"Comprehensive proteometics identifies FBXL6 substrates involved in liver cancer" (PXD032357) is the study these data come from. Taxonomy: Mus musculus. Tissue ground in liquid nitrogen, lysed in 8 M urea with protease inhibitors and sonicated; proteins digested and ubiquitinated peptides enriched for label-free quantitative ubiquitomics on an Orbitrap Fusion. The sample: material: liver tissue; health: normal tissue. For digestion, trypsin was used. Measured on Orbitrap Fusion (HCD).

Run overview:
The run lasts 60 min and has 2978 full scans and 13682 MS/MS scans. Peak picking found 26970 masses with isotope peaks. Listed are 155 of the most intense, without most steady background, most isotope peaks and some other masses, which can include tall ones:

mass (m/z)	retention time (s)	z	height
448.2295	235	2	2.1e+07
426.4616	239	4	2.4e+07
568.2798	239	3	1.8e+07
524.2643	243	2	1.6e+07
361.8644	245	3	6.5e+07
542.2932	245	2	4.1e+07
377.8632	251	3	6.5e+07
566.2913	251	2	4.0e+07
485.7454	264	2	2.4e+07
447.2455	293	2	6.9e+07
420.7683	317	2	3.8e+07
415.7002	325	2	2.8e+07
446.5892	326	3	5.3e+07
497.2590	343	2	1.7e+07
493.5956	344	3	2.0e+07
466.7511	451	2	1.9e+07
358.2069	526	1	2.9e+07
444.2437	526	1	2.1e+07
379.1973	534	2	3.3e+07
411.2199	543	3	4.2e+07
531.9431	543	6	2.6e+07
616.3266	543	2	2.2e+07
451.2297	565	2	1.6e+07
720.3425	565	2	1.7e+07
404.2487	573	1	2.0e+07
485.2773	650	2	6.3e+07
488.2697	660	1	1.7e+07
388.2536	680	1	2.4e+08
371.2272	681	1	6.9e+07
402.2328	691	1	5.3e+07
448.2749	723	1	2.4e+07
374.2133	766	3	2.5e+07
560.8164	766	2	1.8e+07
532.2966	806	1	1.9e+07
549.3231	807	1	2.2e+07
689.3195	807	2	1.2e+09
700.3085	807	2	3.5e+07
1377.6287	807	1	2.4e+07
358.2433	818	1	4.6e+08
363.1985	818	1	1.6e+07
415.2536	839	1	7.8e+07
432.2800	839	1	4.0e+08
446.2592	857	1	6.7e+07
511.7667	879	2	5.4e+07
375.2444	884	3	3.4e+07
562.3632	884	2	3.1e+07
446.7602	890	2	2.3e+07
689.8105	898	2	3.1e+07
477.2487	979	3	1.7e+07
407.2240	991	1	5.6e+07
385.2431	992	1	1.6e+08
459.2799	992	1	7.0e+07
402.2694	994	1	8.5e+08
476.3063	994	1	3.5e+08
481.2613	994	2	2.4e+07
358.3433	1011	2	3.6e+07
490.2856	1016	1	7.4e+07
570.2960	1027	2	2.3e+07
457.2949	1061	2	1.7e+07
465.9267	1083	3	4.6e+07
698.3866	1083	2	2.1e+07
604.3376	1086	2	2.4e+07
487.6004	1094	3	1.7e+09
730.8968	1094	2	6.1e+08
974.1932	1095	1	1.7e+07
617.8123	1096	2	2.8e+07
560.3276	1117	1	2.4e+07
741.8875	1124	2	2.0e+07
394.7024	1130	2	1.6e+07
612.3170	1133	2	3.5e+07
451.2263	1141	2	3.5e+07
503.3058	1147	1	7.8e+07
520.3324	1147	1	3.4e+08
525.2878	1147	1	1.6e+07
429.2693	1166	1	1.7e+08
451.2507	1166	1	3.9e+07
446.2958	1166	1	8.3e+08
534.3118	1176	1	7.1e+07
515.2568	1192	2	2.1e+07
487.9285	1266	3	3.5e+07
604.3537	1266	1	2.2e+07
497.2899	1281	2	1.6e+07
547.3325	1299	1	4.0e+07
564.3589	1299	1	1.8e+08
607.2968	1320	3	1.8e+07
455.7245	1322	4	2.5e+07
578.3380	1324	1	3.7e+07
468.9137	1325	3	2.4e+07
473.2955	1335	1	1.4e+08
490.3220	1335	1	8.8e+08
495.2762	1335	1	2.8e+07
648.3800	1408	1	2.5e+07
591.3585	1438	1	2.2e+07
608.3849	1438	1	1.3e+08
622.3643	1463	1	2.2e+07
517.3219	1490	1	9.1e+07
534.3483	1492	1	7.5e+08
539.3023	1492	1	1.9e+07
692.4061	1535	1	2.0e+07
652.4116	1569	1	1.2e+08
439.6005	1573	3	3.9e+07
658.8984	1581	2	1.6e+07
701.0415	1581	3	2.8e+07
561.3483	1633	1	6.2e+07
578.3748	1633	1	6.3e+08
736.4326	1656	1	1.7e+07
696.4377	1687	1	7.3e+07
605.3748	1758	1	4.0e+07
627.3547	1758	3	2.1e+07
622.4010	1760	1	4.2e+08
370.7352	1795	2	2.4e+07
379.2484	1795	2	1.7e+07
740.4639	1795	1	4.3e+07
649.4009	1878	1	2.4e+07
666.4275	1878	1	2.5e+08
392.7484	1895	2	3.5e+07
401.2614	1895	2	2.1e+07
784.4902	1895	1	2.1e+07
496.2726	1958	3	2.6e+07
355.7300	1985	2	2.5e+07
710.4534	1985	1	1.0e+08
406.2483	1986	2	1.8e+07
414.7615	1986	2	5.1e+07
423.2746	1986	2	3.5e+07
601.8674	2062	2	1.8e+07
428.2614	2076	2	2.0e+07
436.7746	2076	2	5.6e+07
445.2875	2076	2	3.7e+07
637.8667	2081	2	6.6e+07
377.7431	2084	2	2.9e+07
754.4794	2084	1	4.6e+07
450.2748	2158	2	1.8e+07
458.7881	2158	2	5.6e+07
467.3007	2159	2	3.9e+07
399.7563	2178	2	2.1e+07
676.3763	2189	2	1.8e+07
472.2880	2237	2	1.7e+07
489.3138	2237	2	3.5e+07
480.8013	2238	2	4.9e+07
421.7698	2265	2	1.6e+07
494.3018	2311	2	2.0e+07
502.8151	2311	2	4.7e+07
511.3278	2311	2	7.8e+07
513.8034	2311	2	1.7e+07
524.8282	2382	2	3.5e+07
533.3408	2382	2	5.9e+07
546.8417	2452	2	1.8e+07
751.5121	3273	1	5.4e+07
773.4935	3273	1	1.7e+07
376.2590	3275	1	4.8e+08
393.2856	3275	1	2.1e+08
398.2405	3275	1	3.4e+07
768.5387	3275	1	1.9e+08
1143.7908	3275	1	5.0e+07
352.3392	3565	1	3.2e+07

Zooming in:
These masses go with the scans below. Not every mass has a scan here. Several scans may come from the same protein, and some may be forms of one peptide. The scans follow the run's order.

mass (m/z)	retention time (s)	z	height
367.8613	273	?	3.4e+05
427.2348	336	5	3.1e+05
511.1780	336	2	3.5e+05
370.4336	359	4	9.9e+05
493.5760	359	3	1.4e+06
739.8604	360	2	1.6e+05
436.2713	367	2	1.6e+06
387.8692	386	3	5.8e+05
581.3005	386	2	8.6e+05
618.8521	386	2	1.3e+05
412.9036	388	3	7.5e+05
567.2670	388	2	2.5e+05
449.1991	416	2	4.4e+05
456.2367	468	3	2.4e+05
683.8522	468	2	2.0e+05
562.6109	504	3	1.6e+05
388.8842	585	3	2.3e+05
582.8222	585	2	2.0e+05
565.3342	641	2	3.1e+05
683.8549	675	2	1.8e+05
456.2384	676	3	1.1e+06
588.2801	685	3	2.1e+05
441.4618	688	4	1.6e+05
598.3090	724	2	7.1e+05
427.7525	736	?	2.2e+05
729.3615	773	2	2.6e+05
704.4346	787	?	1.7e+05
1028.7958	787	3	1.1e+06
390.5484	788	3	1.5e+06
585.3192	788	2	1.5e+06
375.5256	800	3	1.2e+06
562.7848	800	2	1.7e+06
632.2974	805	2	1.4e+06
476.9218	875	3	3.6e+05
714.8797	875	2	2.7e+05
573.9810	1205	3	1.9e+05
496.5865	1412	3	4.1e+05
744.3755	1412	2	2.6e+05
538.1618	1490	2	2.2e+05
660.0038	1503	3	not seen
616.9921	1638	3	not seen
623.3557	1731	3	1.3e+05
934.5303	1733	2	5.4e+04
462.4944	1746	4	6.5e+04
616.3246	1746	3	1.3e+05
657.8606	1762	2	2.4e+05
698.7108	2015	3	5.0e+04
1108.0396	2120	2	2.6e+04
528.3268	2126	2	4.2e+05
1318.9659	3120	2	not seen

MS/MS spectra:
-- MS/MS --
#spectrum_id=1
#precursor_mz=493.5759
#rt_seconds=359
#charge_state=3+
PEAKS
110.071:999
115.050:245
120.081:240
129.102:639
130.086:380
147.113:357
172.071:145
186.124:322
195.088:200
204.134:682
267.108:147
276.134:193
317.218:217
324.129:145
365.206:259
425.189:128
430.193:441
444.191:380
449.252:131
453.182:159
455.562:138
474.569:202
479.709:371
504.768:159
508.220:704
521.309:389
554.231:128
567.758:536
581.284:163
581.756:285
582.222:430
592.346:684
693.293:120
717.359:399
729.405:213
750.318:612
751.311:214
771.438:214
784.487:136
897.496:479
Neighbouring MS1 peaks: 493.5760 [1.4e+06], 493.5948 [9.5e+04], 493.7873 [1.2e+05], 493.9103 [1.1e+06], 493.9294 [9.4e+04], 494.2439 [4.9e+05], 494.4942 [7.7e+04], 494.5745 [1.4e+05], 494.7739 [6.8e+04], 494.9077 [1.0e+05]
Suggested sequence: GGGSGHEPAHAGFIGK [0.99]
Explained peaks: 110.071 is immonium H | 115.050 is b2 | 120.081 is immonium F | 129.102 is y1-H2O | 130.086 is y1-NH3 | 147.113 is y1 | 172.071 is b3 | 186.124 is y2-H2O | 195.088 is internal GH | 204.134 is y2 | 267.108 is internal HE | 276.134 is internal AGF | 317.218 is y3 | 324.129 is internal GHE | 365.206 is y7++ | 425.189 is a6 | 444.191 is b10++ | 449.252 is y9++ | 453.182 is b6 | 455.562 is y14+++ | 474.569 is y15+++ | 479.709 is b11++ | 504.768 is y10-H2O++ | 508.220 is b12++ | 521.309 is y5 | 554.231 is a7 | 581.284 is internal PAHAGF | 581.756 is b13++ | 582.222 is b7 | 592.346 is y6 | 729.405 is y7 | 750.318 is b9 | 897.496 is y9

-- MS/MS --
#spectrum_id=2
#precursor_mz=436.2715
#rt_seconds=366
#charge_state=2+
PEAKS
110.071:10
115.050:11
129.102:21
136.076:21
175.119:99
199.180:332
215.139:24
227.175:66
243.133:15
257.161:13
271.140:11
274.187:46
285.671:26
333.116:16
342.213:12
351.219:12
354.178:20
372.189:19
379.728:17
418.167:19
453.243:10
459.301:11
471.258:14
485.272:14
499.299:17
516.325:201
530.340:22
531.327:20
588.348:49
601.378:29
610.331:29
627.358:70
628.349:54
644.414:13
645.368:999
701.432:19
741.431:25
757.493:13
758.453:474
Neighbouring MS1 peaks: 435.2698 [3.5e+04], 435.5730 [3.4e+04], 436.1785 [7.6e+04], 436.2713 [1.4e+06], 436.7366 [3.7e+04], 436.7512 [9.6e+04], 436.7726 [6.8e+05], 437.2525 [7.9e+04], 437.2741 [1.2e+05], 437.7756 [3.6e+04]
Suggested sequence: LLEGRGVK [0.99]
Explained peaks: 129.102 is y1-H2O | 199.180 is a2 | 215.139 is internal LE-CO | 227.175 is b2 | 243.133 is internal LE | 379.728 is y7++ | 459.301 is y4 | 499.299 is y5-NH3 | 516.325 is y5 | 627.358 is y6-H2O | 645.368 is y6 | 741.431 is y7-NH3 | 758.453 is y7

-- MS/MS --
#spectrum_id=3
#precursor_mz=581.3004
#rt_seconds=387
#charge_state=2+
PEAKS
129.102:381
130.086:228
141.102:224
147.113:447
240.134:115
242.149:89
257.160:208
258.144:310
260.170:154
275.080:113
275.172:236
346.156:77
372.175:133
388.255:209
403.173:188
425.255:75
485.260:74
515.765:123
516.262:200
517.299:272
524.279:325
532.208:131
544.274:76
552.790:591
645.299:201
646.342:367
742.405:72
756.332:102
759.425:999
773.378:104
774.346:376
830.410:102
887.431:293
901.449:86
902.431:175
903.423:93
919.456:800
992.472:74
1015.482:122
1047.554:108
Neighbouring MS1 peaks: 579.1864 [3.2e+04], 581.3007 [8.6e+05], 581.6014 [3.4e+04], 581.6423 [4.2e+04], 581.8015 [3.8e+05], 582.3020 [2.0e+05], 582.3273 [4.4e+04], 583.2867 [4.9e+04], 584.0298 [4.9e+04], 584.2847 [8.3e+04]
Suggested sequence: K[GG]C[Carbamidomethyl]LEELQK [0.99]
Explained peaks: 129.102 is y1-H2O | 130.086 is y1-NH3 | 147.113 is y1 | 242.149 is internal LQ | 257.160 is y2-H2O | 258.144 is y2-NH3 | 275.172 is y2 | 372.175 is internal LEE | 388.255 is y3 | 403.173 is b2 | 485.260 is internal LEEL | 516.262 is b3 | 517.299 is y4 | 532.208 is internal C[Carbamidomethyl]LEE | 645.299 is b4 | 646.342 is y5 | 742.405 is y6-NH3 | 756.332 is b5-H2O | 759.425 is y6 | 774.346 is b5 | 887.431 is b6 | 901.449 is y7-H2O | 902.431 is y7-NH3 | 919.456 is y7 | 1015.482 is b7

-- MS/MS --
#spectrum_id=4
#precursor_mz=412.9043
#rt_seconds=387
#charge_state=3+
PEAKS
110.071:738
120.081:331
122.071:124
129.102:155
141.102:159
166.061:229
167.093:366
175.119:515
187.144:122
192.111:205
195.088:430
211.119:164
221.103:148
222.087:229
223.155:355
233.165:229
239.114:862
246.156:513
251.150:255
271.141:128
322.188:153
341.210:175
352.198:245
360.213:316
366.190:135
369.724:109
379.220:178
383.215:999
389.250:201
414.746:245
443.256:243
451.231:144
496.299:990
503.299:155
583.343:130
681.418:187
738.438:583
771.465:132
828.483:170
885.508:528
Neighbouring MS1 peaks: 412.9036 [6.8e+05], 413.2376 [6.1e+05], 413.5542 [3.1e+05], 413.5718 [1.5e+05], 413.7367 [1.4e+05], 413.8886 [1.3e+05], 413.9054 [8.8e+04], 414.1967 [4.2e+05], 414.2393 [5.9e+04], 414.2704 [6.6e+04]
Suggested sequence: THIFK[GG]IHAR [0.99]
Explained peaks: 110.071 is immonium H | 120.081 is immonium F | 175.119 is y1 | 192.111 is y3++ | 211.119 is a2 | 221.103 is b2-H2O | 223.155 is internal HI-CO | 239.114 is b2 | 246.156 is y2 | 251.150 is internal HI | 322.188 is internal IHA | 352.198 is b3 | 366.190 is y3-NH3 | 369.724 is y5++ | 379.220 is y8+++ | 383.215 is y3 | 443.256 is y6++ | 496.299 is y4 | 503.299 is internal IFK[GG] | 738.438 is y5 | 885.508 is y6

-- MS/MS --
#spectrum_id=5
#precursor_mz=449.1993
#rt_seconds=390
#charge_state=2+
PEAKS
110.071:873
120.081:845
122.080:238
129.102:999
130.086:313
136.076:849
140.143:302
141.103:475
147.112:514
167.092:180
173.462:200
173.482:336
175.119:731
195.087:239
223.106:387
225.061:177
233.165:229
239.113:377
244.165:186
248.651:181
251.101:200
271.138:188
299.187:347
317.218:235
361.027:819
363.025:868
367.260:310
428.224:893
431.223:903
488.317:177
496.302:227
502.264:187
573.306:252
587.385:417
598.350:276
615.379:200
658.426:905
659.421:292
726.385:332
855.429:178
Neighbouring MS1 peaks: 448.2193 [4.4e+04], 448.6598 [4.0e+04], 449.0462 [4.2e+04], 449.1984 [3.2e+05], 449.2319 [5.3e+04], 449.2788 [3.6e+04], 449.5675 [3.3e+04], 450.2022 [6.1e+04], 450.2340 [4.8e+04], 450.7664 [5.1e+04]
Suggested sequence: unassigned

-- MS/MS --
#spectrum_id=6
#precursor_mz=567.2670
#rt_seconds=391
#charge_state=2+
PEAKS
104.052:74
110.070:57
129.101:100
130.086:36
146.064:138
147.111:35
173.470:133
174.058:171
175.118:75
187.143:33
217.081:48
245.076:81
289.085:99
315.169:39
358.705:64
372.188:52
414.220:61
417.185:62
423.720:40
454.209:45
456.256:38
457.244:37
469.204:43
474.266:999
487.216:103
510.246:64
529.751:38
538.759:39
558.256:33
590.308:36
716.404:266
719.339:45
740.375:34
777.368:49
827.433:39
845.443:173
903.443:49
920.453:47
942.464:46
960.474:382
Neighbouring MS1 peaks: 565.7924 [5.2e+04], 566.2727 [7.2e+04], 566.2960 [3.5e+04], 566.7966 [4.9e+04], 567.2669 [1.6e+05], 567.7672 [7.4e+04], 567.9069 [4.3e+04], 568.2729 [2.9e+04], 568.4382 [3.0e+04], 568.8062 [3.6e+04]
Suggested sequence: [Acetyl]-MDEK[GG]PTTR [0.99]
Explained peaks: 104.052 is immonium M | 146.064 is a1 | 174.058 is b1 | 175.118 is y1 | 217.081 is internal DE-CO | 245.076 is internal DE | 289.085 is b2 | 358.705 is y5++ | 372.188 is internal EK[GG] | 414.220 is y6-H2O++ | 456.256 is y4-H2O | 457.244 is y4-NH3 | 469.204 is internal DEK[GG]-H2O | 474.266 is y4 | 487.216 is internal DEK[GG] | 558.256 is parent-H2O++ | 716.404 is y5 | 827.433 is y6-H2O | 845.443 is y6 | 942.464 is y7-H2O | 960.474 is y7

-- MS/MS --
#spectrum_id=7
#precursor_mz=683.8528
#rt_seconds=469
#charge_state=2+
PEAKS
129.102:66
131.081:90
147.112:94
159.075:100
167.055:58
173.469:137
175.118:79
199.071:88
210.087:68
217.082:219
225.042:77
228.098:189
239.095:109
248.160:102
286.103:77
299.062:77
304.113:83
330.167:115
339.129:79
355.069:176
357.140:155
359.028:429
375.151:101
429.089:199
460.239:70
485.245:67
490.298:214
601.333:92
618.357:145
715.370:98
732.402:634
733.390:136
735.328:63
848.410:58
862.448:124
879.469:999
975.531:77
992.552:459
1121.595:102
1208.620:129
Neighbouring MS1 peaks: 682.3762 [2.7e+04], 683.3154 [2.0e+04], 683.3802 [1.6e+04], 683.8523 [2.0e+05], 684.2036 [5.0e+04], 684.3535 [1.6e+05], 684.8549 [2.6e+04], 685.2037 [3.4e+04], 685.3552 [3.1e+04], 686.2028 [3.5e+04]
Suggested sequence: ASSELFNQK[GG]TK [0.99]
Explained peaks: 129.102 is y1-H2O | 131.081 is a2 | 147.112 is y1 | 159.075 is b2 | 199.071 is internal SE-H2O | 217.082 is internal SE | 228.098 is b3-H2O | 248.160 is y2 | 286.103 is internal SSE-H2O | 304.113 is internal SSE | 330.167 is internal SEL | 357.140 is b4-H2O | 375.151 is b4 | 485.245 is internal NQK[GG] | 490.298 is y3 | 601.333 is y4-NH3 | 618.357 is y4 | 715.370 is y5-NH3 | 732.402 is y5 | 862.448 is y6-NH3 | 879.469 is y6 | 975.531 is y7-NH3 | 992.552 is y7 | 1121.595 is y8 | 1208.620 is y9

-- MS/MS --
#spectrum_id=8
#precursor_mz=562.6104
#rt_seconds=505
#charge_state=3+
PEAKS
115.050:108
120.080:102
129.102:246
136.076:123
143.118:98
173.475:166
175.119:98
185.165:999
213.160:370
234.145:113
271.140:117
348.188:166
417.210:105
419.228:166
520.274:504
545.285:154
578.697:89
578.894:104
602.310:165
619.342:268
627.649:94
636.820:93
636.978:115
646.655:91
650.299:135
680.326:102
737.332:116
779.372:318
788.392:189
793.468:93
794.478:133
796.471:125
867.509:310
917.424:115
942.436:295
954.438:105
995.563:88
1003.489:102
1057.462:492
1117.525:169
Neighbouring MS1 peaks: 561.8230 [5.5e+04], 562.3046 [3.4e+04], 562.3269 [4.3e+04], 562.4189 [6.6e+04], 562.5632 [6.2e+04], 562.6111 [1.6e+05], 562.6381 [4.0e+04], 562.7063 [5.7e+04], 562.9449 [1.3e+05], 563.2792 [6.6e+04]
Suggested sequence: IVSSK[GG]DYC[Carbamidomethyl]VTANSK [0.99]
Explained peaks: 129.102 is y1-H2O | 136.076 is immonium Y | 185.165 is a2 | 213.160 is b2 | 234.145 is y2 | 348.188 is y3 | 417.210 is internal SSK[GG] | 419.228 is y4 | 520.274 is y5 | 602.310 is y6-NH3 | 619.342 is y6 | 650.299 is y10++ | 737.332 is y12++ | 779.372 is y7 | 942.436 is y8 | 1057.462 is y9

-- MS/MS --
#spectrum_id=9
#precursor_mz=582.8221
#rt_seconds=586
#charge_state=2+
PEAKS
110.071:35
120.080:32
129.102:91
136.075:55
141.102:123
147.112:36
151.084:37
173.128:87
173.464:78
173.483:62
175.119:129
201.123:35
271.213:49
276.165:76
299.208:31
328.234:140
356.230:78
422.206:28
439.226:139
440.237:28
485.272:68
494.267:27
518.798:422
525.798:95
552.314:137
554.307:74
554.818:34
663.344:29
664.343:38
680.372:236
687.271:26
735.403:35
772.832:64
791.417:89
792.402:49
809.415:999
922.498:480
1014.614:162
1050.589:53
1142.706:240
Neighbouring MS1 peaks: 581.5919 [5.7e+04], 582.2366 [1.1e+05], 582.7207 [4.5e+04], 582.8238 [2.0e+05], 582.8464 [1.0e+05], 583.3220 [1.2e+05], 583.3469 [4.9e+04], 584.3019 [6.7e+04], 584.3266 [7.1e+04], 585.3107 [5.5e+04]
Suggested sequence: K[GG]LEQLYTR [0.99]
Explained peaks: 136.075 is immonium Y | 175.119 is y1 | 276.165 is y2 | 328.234 is a2 | 356.230 is b2 | 422.206 is y3-NH3 | 439.226 is y3 | 485.272 is b3 | 552.314 is y4 | 663.344 is y5-NH3 | 680.372 is y5 | 809.415 is y6 | 922.498 is y7

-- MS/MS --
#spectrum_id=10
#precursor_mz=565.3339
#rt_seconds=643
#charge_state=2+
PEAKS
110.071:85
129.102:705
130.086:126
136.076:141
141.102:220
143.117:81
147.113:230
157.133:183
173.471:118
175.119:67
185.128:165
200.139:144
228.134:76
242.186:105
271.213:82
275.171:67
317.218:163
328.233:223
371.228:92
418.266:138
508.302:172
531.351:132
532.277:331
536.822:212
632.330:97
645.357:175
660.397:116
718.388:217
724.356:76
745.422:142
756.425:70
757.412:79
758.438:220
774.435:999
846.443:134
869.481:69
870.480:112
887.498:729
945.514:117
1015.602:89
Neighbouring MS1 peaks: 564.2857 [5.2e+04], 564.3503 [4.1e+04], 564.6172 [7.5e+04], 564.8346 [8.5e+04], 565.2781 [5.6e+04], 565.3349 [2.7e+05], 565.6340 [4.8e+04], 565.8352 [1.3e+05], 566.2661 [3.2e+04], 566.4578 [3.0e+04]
Suggested sequence: K[GG]INELTGIK [0.99]
Explained peaks: 129.102 is y1-H2O | 130.086 is y1-NH3 | 147.113 is y1 | 242.186 is y2-H2O | 317.218 is y3 | 328.233 is a2 | 418.266 is y4 | 531.351 is y5 | 660.397 is y6 | 756.425 is y7-H2O | 757.412 is y7-NH3 | 774.435 is y7 | 870.480 is b7

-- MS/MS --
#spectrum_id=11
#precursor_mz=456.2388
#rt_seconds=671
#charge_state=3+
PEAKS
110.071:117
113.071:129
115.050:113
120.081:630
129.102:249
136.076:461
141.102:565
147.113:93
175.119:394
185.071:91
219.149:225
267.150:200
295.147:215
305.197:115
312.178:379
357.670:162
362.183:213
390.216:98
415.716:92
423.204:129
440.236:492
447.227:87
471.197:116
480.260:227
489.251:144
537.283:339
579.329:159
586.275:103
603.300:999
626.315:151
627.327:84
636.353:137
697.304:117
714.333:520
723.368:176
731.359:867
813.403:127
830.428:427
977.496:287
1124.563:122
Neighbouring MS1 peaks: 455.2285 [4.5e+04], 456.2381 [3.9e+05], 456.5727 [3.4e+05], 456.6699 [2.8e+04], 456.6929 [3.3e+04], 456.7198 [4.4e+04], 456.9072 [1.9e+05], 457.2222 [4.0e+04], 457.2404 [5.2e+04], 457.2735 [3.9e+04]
Suggested sequence: K[GG]FFVQYQHR [0.99]
Explained peaks: 110.071 is immonium H | 120.081 is immonium F | 136.076 is immonium Y | 175.119 is y1 | 267.150 is internal FF-CO | 295.147 is internal FF | 312.178 is y2 | 357.670 is y5-NH3++ | 390.216 is b2 | 415.716 is y6++ | 440.236 is y3 | 489.251 is y7++ | 537.283 is b3 | 586.275 is y4-NH3 | 603.300 is y4 | 636.353 is b4 | 714.333 is y5-NH3 | 731.359 is y5 | 813.403 is y6-NH3 | 830.428 is y6 | 977.496 is y7 | 1124.563 is y8

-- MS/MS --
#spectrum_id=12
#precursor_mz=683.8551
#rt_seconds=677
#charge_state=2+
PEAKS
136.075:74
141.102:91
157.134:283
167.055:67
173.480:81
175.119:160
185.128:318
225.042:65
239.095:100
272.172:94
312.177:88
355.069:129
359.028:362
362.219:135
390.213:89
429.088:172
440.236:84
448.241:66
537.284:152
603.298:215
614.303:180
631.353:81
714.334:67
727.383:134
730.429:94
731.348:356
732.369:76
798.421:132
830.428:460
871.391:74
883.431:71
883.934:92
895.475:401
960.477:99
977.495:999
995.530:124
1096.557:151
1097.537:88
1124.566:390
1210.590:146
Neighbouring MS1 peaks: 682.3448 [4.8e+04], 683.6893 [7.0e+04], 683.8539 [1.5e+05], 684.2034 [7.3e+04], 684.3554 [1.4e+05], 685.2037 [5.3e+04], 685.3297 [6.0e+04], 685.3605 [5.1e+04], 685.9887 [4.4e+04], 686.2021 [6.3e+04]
Same neutral mass as scan 11, at another charge and at about the same time. Recurring here: that scan's y1, y2, y3, y4, y5, y6, y7 and y8.
Suggested sequence: K[GG]FFVQYQHR [0.99]
Explained peaks: 136.075 is immonium Y | 175.119 is y1 | 312.177 is y2 | 362.219 is a2 | 390.213 is b2 | 440.236 is y3 | 537.284 is b3 | 603.298 is y4 | 714.334 is y5-NH3 | 731.348 is y5 | 830.428 is y6 | 960.477 is y7-NH3 | 977.495 is y7 | 1124.566 is y8

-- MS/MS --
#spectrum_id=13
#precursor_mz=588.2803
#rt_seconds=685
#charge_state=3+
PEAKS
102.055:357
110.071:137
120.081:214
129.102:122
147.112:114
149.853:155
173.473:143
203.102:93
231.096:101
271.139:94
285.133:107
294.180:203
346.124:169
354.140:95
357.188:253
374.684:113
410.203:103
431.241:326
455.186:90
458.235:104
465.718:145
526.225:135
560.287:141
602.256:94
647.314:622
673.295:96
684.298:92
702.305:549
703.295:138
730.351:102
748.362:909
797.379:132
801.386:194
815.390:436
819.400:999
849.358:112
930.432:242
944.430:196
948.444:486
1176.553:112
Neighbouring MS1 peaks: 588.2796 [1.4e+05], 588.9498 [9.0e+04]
Suggested sequence: NK[GG]TEDLEATSEHFK [0.98]
Explained peaks: 102.055 is immonium E | 110.071 is immonium H | 120.081 is immonium F | 129.102 is y1-H2O | 147.112 is y1 | 203.102 is internal TE-CO | 231.096 is internal TE | 285.133 is internal HF | 294.180 is y2 | 346.124 is internal TED | 354.140 is internal SEH | 357.188 is b2 | 374.684 is y6++ | 410.203 is y7++ | 431.241 is y3 | 455.186 is internal TSEH | 458.235 is b3 | 465.718 is y8-H2O++ | 560.287 is y4 | 647.314 is y5 | 684.298 is b5-H2O | 702.305 is b5 | 730.351 is y6-H2O | 748.362 is y6 | 797.379 is b6-H2O | 801.386 is y7-H2O | 815.390 is b6 | 819.400 is y7 | 930.432 is y8-H2O | 944.430 is b7 | 948.444 is y8 | 1176.553 is y10

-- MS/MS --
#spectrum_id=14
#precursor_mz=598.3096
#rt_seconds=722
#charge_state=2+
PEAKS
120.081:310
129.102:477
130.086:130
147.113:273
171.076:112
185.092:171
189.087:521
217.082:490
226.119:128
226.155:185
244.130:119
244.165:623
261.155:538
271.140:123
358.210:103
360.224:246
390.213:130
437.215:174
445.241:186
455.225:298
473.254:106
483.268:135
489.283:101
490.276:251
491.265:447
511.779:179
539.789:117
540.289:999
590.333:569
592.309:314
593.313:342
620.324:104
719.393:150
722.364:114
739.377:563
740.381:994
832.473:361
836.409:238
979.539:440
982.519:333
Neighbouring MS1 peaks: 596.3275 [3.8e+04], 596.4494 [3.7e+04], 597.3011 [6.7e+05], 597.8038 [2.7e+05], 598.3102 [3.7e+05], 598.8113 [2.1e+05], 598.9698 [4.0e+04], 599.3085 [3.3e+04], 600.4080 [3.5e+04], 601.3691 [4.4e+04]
Suggested sequence: SEFK[GG]VMVNK [0.99]
Explained peaks: 120.081 is immonium F | 129.102 is y1-H2O | 130.086 is y1-NH3 | 147.113 is y1 | 189.087 is a2 | 217.082 is b2 | 244.130 is y2-NH3 | 261.155 is y2 | 360.224 is y3 | 390.213 is internal FK[GG] | 473.254 is y4-H2O | 489.283 is internal FK[GG]V | 490.276 is y7++ | 491.265 is y4 | 590.333 is y5 | 620.324 is internal FK[GG]VM | 832.473 is y6 | 979.539 is y7

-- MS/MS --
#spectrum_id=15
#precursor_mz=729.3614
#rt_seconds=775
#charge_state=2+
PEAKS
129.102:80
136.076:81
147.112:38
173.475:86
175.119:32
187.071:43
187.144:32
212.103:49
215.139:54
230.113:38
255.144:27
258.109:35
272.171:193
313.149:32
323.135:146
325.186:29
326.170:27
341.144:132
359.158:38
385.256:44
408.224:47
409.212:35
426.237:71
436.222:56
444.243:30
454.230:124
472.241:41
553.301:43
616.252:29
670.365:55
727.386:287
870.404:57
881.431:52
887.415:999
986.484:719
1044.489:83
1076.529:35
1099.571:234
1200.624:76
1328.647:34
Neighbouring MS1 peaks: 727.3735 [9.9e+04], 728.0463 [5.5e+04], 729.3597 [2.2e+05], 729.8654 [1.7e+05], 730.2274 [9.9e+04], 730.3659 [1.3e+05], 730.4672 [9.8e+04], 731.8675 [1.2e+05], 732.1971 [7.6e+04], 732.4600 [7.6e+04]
Suggested sequence: unassigned

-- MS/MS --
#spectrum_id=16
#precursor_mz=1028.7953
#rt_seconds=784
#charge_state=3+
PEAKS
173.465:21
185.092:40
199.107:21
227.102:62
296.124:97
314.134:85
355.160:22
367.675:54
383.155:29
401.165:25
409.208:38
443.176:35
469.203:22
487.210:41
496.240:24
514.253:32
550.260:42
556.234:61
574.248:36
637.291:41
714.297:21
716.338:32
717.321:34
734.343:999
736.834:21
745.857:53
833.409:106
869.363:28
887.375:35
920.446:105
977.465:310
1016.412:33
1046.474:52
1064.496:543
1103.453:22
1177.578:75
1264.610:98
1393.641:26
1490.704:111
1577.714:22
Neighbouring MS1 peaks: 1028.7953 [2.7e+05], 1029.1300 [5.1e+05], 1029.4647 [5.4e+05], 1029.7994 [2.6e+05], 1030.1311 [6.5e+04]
Suggested sequence: EDK[GG]SPSEESTTTTSPESISGSVPSSGSSGR [0.99]
Explained peaks: 185.092 is internal SP | 199.107 is internal PE-CO | 227.102 is internal PE | 296.124 is internal PSE-H2O | 314.134 is internal PSE | 367.675 is y8++ | 401.165 is internal SPSE | 443.176 is internal PSEE | 469.203 is b3-H2O | 487.210 is b3 | 514.253 is internal PESIS | 550.260 is y6 | 556.234 is b4-H2O | 574.248 is b4 | 637.291 is y7 | 716.338 is y8-H2O | 717.321 is y8-NH3 | 734.343 is y8 | 745.857 is y16++ | 833.409 is y9 | 869.363 is b7-H2O | 887.375 is b7 | 920.446 is y10 | 977.465 is y11 | 1016.412 is b8 | 1046.474 is y12-H2O | 1064.496 is y12 | 1103.453 is b9 | 1177.578 is y13 | 1264.610 is y14 | 1393.641 is y15 | 1490.704 is y16

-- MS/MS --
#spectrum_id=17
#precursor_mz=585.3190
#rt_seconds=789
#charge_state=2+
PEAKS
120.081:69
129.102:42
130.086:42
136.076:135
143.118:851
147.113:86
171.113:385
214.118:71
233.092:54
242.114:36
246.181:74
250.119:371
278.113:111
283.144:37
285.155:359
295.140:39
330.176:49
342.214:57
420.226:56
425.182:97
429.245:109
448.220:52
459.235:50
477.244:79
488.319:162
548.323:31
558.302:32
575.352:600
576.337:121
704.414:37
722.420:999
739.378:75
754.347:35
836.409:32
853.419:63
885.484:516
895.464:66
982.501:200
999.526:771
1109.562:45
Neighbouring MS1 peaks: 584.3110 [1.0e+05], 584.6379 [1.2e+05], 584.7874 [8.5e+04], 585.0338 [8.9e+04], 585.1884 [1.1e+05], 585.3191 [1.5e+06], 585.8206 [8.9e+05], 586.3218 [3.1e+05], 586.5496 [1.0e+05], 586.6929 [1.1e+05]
Suggested sequence: AVNYFSK[GG]VK [0.99]
Explained peaks: 120.081 is immonium F | 129.102 is y1-H2O | 130.086 is y1-NH3 | 136.076 is immonium Y | 143.118 is a2 | 147.113 is y1 | 171.113 is b2 | 214.118 is internal VN | 246.181 is y2 | 250.119 is internal NY-CO | 278.113 is internal NY | 285.155 is b3 | 330.176 is internal SK[GG] | 342.214 is internal K[GG]V | 420.226 is a4 | 425.182 is internal NYF | 429.245 is internal SK[GG]V | 448.220 is b4 | 459.235 is internal FSK[GG]-H2O | 477.244 is internal FSK[GG] | 488.319 is y3 | 575.352 is y4 | 704.414 is y5-H2O | 722.420 is y5 | 885.484 is y6 | 982.501 is y7-NH3 | 999.526 is y7

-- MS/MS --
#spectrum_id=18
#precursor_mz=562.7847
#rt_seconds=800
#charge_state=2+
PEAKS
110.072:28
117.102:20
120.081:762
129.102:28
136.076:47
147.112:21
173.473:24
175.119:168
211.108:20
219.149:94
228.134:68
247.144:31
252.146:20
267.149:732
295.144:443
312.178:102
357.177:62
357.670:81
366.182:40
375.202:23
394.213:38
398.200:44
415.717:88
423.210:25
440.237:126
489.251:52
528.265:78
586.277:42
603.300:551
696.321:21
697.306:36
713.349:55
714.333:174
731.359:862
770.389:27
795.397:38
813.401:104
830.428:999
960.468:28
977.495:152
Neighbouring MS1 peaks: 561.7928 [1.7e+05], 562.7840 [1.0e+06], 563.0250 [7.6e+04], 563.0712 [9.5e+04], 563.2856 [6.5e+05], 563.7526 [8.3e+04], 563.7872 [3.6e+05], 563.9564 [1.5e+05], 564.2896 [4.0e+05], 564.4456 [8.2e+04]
Against scan 11, the neutral mass is about 242.14 Da lighter. Shared peaks include scan 11's y2, y3, y4, y5, y6, y6++, y7 and y7++. Shifted by that mass: scan 11's b3 to 295.144 (b2 here), b4 to 394.213 (b3 here).
Suggested sequence: FFVQYQHR [0.99]
Explained peaks: 110.072 is immonium H | 120.081 is immonium F | 136.076 is immonium Y | 175.119 is y1 | 219.149 is internal FV-CO | 228.134 is internal VQ | 247.144 is internal FV | 267.149 is a2 | 295.144 is b2 | 312.178 is y2 | 357.670 is y5-NH3++ | 366.182 is y5++ | 375.202 is internal FVQ | 394.213 is b3 | 415.717 is y6++ | 423.210 is y3-NH3 | 440.237 is y3 | 489.251 is y7++ | 586.277 is y4-NH3 | 603.300 is y4 | 714.333 is y5-NH3 | 731.359 is y5 | 813.401 is b6 | 830.428 is y6 | 960.468 is y7-NH3 | 977.495 is y7

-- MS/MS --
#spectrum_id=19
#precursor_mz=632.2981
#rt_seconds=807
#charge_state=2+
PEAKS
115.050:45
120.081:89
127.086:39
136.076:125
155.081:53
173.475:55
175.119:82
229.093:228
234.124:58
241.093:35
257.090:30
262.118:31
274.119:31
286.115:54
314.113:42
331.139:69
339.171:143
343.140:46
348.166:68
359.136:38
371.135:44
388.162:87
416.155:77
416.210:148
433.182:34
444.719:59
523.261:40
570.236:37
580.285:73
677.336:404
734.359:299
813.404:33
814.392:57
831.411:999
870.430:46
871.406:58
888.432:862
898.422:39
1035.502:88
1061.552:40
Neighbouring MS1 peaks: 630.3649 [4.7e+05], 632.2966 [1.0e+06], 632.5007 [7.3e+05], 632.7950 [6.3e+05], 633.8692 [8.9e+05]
Suggested sequence: GGNFGPGPGSNFR [0.99]
Explained peaks: 115.050 is b2 | 120.081 is immonium F | 127.086 is internal GP-CO | 155.081 is internal GP | 175.119 is y1 | 229.093 is b3 | 234.124 is internal NF-CO | 262.118 is internal NF | 339.171 is y6++ | 359.136 is b4-NH3 | 416.155 is b5-NH3 | 416.210 is y8++ | 433.182 is b5 | 444.719 is y9++ | 523.261 is y4 | 570.236 is b7-NH3 | 580.285 is y5 | 677.336 is y6 | 734.359 is y7 | 813.404 is y8-H2O | 814.392 is y8-NH3 | 831.411 is y8 | 870.430 is y9-H2O | 871.406 is y9-NH3 | 888.432 is y9 | 1035.502 is y10

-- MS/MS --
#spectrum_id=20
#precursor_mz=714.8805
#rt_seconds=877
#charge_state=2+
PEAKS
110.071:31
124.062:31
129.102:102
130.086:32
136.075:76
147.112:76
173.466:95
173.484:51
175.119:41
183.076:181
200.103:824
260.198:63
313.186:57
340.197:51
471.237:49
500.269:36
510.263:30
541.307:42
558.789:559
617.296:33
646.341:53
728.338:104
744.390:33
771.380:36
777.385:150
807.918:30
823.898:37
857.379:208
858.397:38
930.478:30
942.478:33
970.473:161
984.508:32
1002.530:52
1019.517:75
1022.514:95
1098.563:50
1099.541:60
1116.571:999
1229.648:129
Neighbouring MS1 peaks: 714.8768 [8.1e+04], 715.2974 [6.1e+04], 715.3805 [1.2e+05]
Suggested sequence: AQIPK[GG]MEQELK [0.99]
Explained peaks: 129.102 is y1-H2O | 130.086 is y1-NH3 | 147.112 is y1 | 183.076 is b2-NH3 | 200.103 is b2 | 260.198 is y2 | 313.186 is b3 | 340.197 is internal PK[GG] | 471.237 is internal PK[GG]M | 500.269 is y4-NH3 | 510.263 is y7++ | 558.789 is y8++ | 646.341 is y5 | 728.338 is internal PK[GG]MEQ | 777.385 is y6 | 857.379 is internal PK[GG]MEQE | 1019.517 is y7 | 1022.514 is b8-H2O | 1098.563 is y8-H2O | 1099.541 is y8-NH3 | 1116.571 is y8 | 1229.648 is y9

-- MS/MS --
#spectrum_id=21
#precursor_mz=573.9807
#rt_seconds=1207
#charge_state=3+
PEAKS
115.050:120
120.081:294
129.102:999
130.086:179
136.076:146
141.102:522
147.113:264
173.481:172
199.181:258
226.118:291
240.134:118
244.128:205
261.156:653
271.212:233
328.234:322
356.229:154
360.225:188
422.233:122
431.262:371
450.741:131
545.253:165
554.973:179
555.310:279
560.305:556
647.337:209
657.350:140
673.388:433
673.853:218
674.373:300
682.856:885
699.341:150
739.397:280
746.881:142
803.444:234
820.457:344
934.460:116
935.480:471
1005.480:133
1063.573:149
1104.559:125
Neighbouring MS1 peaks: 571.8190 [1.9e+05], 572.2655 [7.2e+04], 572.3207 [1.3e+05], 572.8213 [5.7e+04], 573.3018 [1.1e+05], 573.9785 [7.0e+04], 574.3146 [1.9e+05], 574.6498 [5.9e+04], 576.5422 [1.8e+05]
Suggested sequence: K[GG]IATEKDFLEAVNK [0.99]
Explained peaks: 120.081 is immonium F | 129.102 is y1-H2O | 130.086 is y1-NH3 | 147.113 is y1 | 244.128 is y2-NH3 | 261.156 is y2 | 328.234 is a2 | 356.229 is b2 | 360.225 is y3 | 431.262 is y4 | 450.741 is b7++ | 560.305 is y5 | 647.337 is y11++ | 657.350 is b5 | 673.388 is y6 | 673.853 is y12-H2O++ | 682.856 is y12++ | 739.397 is y13++ | 820.457 is y7 | 935.480 is y8 | 1063.573 is y9

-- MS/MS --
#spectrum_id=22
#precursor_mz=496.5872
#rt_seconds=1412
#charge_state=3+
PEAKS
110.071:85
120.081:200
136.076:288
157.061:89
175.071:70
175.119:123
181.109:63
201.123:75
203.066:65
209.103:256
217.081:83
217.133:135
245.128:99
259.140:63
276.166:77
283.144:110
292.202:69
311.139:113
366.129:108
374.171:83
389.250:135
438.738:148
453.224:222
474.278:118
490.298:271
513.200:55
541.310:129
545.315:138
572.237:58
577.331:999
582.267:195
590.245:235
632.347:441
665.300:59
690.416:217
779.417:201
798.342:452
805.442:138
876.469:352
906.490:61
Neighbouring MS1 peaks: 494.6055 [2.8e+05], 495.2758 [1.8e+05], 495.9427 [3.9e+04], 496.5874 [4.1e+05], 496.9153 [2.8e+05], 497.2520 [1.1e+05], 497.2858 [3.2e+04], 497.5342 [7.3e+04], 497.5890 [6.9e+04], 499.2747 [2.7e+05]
Suggested sequence: HAPFETDISTLTR [0.99]
Explained peaks: 110.071 is immonium H | 120.081 is immonium F | 175.119 is y1 | 181.109 is a2 | 201.123 is internal IS | 209.103 is b2 | 217.081 is internal TD | 217.133 is internal PF-CO | 245.128 is internal PF | 259.140 is y2-NH3 | 276.166 is y2 | 374.171 is internal PFE | 389.250 is y3 | 453.224 is b4 | 490.298 is y4 | 577.331 is y5 | 582.267 is b5 | 590.245 is internal PFETD | 665.300 is b6-H2O | 690.416 is y6 | 798.342 is b7 | 805.442 is y7 | 906.490 is y8

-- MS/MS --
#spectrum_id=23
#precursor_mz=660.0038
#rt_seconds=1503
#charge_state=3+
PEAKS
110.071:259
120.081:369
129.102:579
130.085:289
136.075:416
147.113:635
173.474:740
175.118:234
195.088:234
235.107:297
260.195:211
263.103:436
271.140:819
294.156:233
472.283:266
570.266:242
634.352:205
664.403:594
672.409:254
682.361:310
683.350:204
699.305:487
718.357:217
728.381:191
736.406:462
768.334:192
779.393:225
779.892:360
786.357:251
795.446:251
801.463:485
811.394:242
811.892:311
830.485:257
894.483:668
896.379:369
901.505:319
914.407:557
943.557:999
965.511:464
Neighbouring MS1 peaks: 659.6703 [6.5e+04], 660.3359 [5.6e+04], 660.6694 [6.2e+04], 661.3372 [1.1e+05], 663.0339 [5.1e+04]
Suggested sequence: LK[GG]GEMM[Oxidation]DLQHGSLFLK isolated at M+1 [0.55] / LK[GG]GEM[Oxidation]MDLQHGSLFLK isolated at M+1 [0.35]
The doubt is over which residue is modified.
Explained peaks, assuming the first: 110.071 is immonium H | 120.081 is immonium F | 129.102 is y1-H2O | 130.085 is y1-NH3 | 147.113 is y1 | 260.195 is y2 | 664.403 is y6 | 718.357 is y12++ | 779.393 is y14-CH4SO++ | 779.892 is y14-CH4SO++ 13C | 801.463 is y7 | 811.394 is y14++ | 811.892 is y14++ 13C

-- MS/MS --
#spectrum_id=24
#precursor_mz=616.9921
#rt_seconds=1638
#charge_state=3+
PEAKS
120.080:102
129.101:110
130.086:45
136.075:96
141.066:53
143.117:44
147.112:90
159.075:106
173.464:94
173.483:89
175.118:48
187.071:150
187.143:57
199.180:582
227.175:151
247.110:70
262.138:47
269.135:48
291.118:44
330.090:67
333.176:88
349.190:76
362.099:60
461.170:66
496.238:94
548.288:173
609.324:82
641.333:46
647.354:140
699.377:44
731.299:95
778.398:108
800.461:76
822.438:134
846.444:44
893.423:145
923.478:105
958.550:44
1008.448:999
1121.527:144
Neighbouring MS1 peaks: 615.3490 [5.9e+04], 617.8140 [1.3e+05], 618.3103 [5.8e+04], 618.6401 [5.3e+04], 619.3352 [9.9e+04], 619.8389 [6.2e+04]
Suggested sequence: GEVGLLDK[GG]TGGVLYADK [0.99]
Explained peaks: 129.101 is y1-H2O | 130.086 is y1-NH3 | 136.075 is immonium Y | 147.112 is y1 | 159.075 is a2 | 187.071 is b2 | 262.138 is y2 | 333.176 is y3 | 496.238 is y4 | 609.324 is y5 | 822.438 is y8 | 923.478 is y9
Probable co-eluting peptide: LIDDMVAQAMK/2 at m/z 617.81, with 227.175 is b2 | 349.190 is y3 | 548.288 is y5 | 647.354 is y6 | 893.423 is y8 | 1008.448 is y9 | 1121.527 is y10

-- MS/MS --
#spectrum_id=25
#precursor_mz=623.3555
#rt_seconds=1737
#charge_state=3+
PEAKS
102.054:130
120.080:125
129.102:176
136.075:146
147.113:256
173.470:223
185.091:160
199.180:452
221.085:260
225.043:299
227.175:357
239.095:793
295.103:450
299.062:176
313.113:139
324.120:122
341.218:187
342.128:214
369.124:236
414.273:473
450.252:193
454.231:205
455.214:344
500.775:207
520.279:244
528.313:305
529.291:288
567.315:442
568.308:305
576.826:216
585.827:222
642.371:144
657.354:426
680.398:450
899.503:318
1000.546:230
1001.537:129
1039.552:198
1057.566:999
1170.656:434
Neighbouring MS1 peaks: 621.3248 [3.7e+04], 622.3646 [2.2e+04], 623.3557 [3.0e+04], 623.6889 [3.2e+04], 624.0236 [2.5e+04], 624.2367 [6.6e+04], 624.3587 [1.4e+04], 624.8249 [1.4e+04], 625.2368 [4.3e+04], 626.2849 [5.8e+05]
Suggested sequence: QTELLLLGTK[GG]ENPGLK [0.99]
Explained peaks: 102.054 is immonium E | 129.102 is y1-H2O | 147.113 is y1 | 199.180 is internal LL-CO | 227.175 is internal LL | 342.128 is b3-NH3 | 414.273 is y4 | 450.252 is y7++ | 454.231 is b4-H2O | 455.214 is b4-NH3 | 500.775 is y8++ | 520.279 is y9-H2O++ | 528.313 is y5 | 529.291 is y9++ | 567.315 is b5-H2O | 568.308 is b5-NH3 | 576.826 is y10-H2O++ | 585.827 is y10++ | 642.371 is y11++ | 657.354 is y6 | 680.398 is b6-H2O | 899.503 is y7 | 1000.546 is y8 | 1039.552 is y9-H2O | 1057.566 is y9 | 1170.656 is y10

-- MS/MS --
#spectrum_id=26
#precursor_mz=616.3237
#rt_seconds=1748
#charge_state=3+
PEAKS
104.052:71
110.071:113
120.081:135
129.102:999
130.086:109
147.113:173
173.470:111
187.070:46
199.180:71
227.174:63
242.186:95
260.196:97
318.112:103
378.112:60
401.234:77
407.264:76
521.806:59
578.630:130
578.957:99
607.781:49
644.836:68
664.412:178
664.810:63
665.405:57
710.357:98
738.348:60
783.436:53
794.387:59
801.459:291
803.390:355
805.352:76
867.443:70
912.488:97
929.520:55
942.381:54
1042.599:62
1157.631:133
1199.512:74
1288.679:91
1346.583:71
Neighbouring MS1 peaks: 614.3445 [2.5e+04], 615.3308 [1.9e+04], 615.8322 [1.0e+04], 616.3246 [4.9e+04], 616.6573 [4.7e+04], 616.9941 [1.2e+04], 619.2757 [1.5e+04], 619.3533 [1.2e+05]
Suggested sequence: LKGEMMDLQHGSLFLK [0.99]
Explained peaks: 104.052 is immonium M | 110.071 is immonium H | 120.081 is immonium F | 129.102 is y1-H2O | 130.086 is y1-NH3 | 147.113 is y1 | 187.070 is internal GE | 242.186 is b2 | 260.196 is y2 | 318.112 is internal GEM | 378.112 is internal MMD | 401.234 is y7++ | 407.264 is y3 | 521.806 is y9++ | 578.630 is y15+++ | 644.836 is y11++ | 710.357 is y12++ | 794.387 is b14++ | 801.459 is y7 | 803.390 is y14++ | 805.352 is b7 | 867.443 is y15++ | 912.488 is y8-NH3 | 929.520 is y8 | 1042.599 is y9 | 1157.631 is y10 | 1288.679 is y11

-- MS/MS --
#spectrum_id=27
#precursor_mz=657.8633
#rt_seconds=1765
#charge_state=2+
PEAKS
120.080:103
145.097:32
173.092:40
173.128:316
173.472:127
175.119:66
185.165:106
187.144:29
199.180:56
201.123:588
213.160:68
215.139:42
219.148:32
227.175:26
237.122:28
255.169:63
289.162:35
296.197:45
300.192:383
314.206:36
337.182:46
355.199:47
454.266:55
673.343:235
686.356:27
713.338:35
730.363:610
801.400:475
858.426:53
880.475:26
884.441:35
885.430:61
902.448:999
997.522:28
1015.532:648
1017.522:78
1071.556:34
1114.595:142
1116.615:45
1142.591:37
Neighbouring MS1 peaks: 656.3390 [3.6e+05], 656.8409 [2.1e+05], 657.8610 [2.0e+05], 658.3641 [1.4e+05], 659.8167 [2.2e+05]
Suggested sequence: SLVITAGPWTNR [0.99]
Explained peaks: 145.097 is internal TA-CO | 173.092 is internal TA | 173.128 is a2 | 175.119 is y1 | 185.165 is internal LV-CO | 187.144 is internal IT-CO | 201.123 is b2 | 213.160 is internal LV | 215.139 is internal IT | 289.162 is y2 | 296.197 is internal VIT-H2O | 300.192 is b3 | 314.206 is internal VIT | 673.343 is y5 | 713.338 is y6-NH3 | 730.363 is y6 | 801.400 is y7 | 884.441 is y8-H2O | 902.448 is y8 | 997.522 is y9-H2O | 1015.532 is y9 | 1114.595 is y10

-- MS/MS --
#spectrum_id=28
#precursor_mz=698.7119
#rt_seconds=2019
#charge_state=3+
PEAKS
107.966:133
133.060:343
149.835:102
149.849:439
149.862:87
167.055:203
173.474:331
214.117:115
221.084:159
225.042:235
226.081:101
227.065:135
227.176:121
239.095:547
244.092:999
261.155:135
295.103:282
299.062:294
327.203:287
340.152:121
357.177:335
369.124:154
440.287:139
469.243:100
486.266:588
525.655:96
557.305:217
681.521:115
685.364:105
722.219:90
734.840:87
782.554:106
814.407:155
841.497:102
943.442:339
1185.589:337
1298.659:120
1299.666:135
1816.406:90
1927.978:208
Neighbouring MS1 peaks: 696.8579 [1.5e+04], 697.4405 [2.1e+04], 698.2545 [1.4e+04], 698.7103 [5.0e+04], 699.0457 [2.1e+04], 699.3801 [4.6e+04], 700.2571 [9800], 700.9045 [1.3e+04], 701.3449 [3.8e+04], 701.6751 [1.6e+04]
Suggested sequence: DQLIVNLLK[GG]EEQAPQNK [0.99]
Explained peaks: 214.117 is internal VN | 226.081 is b2-H2O | 227.065 is b2-NH3 | 227.176 is internal LI | 244.092 is b2 | 261.155 is y2 | 327.203 is internal IVN | 340.152 is b3-NH3 | 357.177 is b3 | 440.287 is internal LIVN | 469.243 is y4-NH3 | 486.266 is y4 | 557.305 is y5 | 685.364 is y6 | 814.407 is y7 | 943.442 is y8 | 1185.589 is y9 | 1298.659 is y10 | 1299.666 is y10 13C

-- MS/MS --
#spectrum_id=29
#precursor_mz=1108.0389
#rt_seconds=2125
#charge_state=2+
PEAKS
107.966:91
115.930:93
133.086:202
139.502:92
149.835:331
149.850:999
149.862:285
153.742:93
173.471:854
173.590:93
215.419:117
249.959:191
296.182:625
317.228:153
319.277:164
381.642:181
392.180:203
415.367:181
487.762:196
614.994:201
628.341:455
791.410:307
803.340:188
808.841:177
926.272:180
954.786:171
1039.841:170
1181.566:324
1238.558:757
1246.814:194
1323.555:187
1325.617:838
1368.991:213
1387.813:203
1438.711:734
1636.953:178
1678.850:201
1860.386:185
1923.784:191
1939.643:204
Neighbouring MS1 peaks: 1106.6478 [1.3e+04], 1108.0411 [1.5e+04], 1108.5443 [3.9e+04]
Suggested sequence: DLYANTVLSGGTTMYPGIADR [0.45] / DLYANTVLSGGTTMYPGLADR [0.45]
The sequence fits with Ile and with Leu.
Explained peaks, assuming the first: 392.180 is b3 | 628.341 is y6 | 791.410 is y7 | 1181.566 is y11 | 1325.617 is y13 | 1438.711 is y14

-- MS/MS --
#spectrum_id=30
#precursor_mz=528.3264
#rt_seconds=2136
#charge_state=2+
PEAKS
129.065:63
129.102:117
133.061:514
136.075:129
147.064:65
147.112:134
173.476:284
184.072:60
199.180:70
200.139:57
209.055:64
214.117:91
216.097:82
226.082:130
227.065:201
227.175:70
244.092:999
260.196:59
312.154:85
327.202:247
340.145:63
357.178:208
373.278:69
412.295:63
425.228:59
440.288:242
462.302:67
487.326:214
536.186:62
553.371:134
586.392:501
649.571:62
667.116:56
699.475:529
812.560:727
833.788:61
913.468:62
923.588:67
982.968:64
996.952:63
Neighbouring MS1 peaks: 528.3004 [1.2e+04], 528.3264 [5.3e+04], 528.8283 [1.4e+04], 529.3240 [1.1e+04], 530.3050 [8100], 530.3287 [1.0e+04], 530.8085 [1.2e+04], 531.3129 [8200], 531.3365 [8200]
Relative to scan 28, this peptide measures about 1038.48 Da lighter. Recurring here: scan 28's b2 and b3. Moved by the same mass: scan 28's y9 to 147.112 (y1 here).
Suggested sequence: DQLIVNLLK [0.99]
Explained peaks: 129.102 is y1-H2O | 147.112 is y1 | 199.180 is internal LI-CO | 214.117 is internal VN | 216.097 is a2 | 226.082 is b2-H2O | 227.065 is b2-NH3 | 227.175 is internal LI | 244.092 is b2 | 260.196 is y2 | 327.202 is internal IVN | 340.145 is b3-NH3 | 357.178 is b3 | 373.278 is y3 | 440.288 is internal LIVN | 462.302 is y8-NH3++ | 487.326 is y4 | 586.392 is y5 | 699.475 is y6 | 812.560 is y7 | 923.588 is y8-NH3

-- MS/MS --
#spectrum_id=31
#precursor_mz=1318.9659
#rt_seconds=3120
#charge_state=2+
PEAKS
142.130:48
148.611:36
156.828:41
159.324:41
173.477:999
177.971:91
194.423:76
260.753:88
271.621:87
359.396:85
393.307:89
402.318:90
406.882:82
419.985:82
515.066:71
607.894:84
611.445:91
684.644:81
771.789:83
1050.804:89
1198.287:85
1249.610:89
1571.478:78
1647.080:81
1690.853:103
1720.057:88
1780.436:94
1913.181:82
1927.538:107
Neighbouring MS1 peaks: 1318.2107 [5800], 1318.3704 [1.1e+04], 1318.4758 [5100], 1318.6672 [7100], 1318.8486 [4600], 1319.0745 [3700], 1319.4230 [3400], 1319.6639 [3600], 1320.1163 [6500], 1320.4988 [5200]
Suggested sequence: none found

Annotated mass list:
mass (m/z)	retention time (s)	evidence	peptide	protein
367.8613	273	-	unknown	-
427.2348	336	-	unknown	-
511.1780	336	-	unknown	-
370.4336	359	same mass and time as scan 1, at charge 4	GGGSGHEPAHAGFIGK	Tkfc
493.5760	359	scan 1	GGGSGHEPAHAGFIGK	Tkfc
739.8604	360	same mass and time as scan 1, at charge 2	GGGSGHEPAHAGFIGK	Tkfc
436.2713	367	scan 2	LLEGRGVK	Tkfc
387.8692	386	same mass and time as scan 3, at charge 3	K[GG]C[Carbamidomethyl]LEELQK	Psmb2
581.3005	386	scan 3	K[GG]C[Carbamidomethyl]LEELQK	Psmb2
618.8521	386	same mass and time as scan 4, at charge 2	THIFK[GG]IHAR	Psmc2
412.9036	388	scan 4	THIFK[GG]IHAR	Psmc2
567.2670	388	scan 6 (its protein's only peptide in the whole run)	[Acetyl]-MDEK[GG]PTTR	Slc17a2 (rests on one peptide)
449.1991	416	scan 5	unknown	-
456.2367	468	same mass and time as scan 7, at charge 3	ASSELFNQK[GG]TK	Hmgcs1
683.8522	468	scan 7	ASSELFNQK[GG]TK	Hmgcs1
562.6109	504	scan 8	IVSSK[GG]DYC[Carbamidomethyl]VTANSK	Ldha
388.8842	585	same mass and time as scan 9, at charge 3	K[GG]LEQLYTR	Dcun1d1
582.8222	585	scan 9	K[GG]LEQLYTR	Dcun1d1
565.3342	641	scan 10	K[GG]INELTGIK	Psmc2
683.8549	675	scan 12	K[GG]FFVQYQHR	Lgals9
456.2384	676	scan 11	K[GG]FFVQYQHR	Lgals9
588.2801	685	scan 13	NK[GG]TEDLEATSEHFK	Vamp8
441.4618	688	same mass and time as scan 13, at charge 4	NK[GG]TEDLEATSEHFK	Vamp8
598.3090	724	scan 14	SEFK[GG]VMVNK	Lgals9
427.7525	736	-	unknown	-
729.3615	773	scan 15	unknown	-
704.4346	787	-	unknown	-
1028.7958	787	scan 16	EDK[GG]SPSEESTTTTSPESISGSVPSSGSSGR	Rad23a
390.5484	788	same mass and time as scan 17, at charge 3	AVNYFSK[GG]VK	Cltc
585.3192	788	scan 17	AVNYFSK[GG]VK	Cltc
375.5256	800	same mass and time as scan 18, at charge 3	FFVQYQHR	Lgals9
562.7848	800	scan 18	FFVQYQHR	Lgals9
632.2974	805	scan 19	GGNFGPGPGSNFR	Hnrnpa2b1
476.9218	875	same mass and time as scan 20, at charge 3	AQIPK[GG]MEQELK	Dcun1d1
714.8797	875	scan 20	AQIPK[GG]MEQELK	Dcun1d1
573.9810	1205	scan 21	K[GG]IATEKDFLEAVNK	Psmc2
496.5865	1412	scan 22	HAPFETDISTLTR	Fbp1
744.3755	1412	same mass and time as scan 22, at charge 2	HAPFETDISTLTR	Fbp1
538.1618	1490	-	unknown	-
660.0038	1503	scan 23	LK[GG]GEMM[Oxidation]DLQHGSLFLK isolated at M+1 (site uncertain)	Ldha
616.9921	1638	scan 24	GEVGLLDK[GG]TGGVLYADK	Pipox
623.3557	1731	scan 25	QTELLLLGTK[GG]ENPGLK	Pipox
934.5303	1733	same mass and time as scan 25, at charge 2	QTELLLLGTK[GG]ENPGLK	Pipox
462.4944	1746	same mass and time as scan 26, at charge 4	LKGEMMDLQHGSLFLK	Ldha
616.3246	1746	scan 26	LKGEMMDLQHGSLFLK	Ldha
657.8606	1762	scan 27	SLVITAGPWTNR	Pipox
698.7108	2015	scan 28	DQLIVNLLK[GG]EEQAPQNK	Ldha
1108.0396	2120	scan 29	DLYANTVLSGGTTMYPGIADR (I or L uncertain)	Actg1 (or a close relative)
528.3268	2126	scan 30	DQLIVNLLK	Ldha
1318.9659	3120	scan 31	unknown	-

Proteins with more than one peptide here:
- Scans 1 and 2: 2 peptides of Triokinase/FMN cyclase (Tkfc, Q8VC30). These scans cover residues 54-69 and 287-294 of its 578 residues.
- Scans 4, 10 and 21: 3 peptides of 26S proteasome regulatory subunit 7 (Psmc2, P46471). These scans cover residues 58-66, 352-360 and 402-415 of its 433 residues.
- Scans 8, 23, 26, 28 and 30: 4 peptides of L-lactate dehydrogenase A chain (Ldha, P06151). These scans cover residues 6-22, 58-73 and 77-90 of its 332 residues.
- Scans 9 and 20: 2 peptides of DCN1-like protein 1 (Dcun1d1, Q9QZ73). These scans cover residues 64-71 and 139-149 of its 259 residues.
- Scans 11, 12, 14 and 18: 3 peptides of Galectin-9 (Lgals9, O08573). These scans cover residues 107-124 of its 353 residues.
- Scans 24, 25 and 27: 3 peptides of Peroxisomal sarcosine oxidase (Pipox, Q9D826). These scans cover residues 89-104, 137-153 and 197-208 of its 390 residues.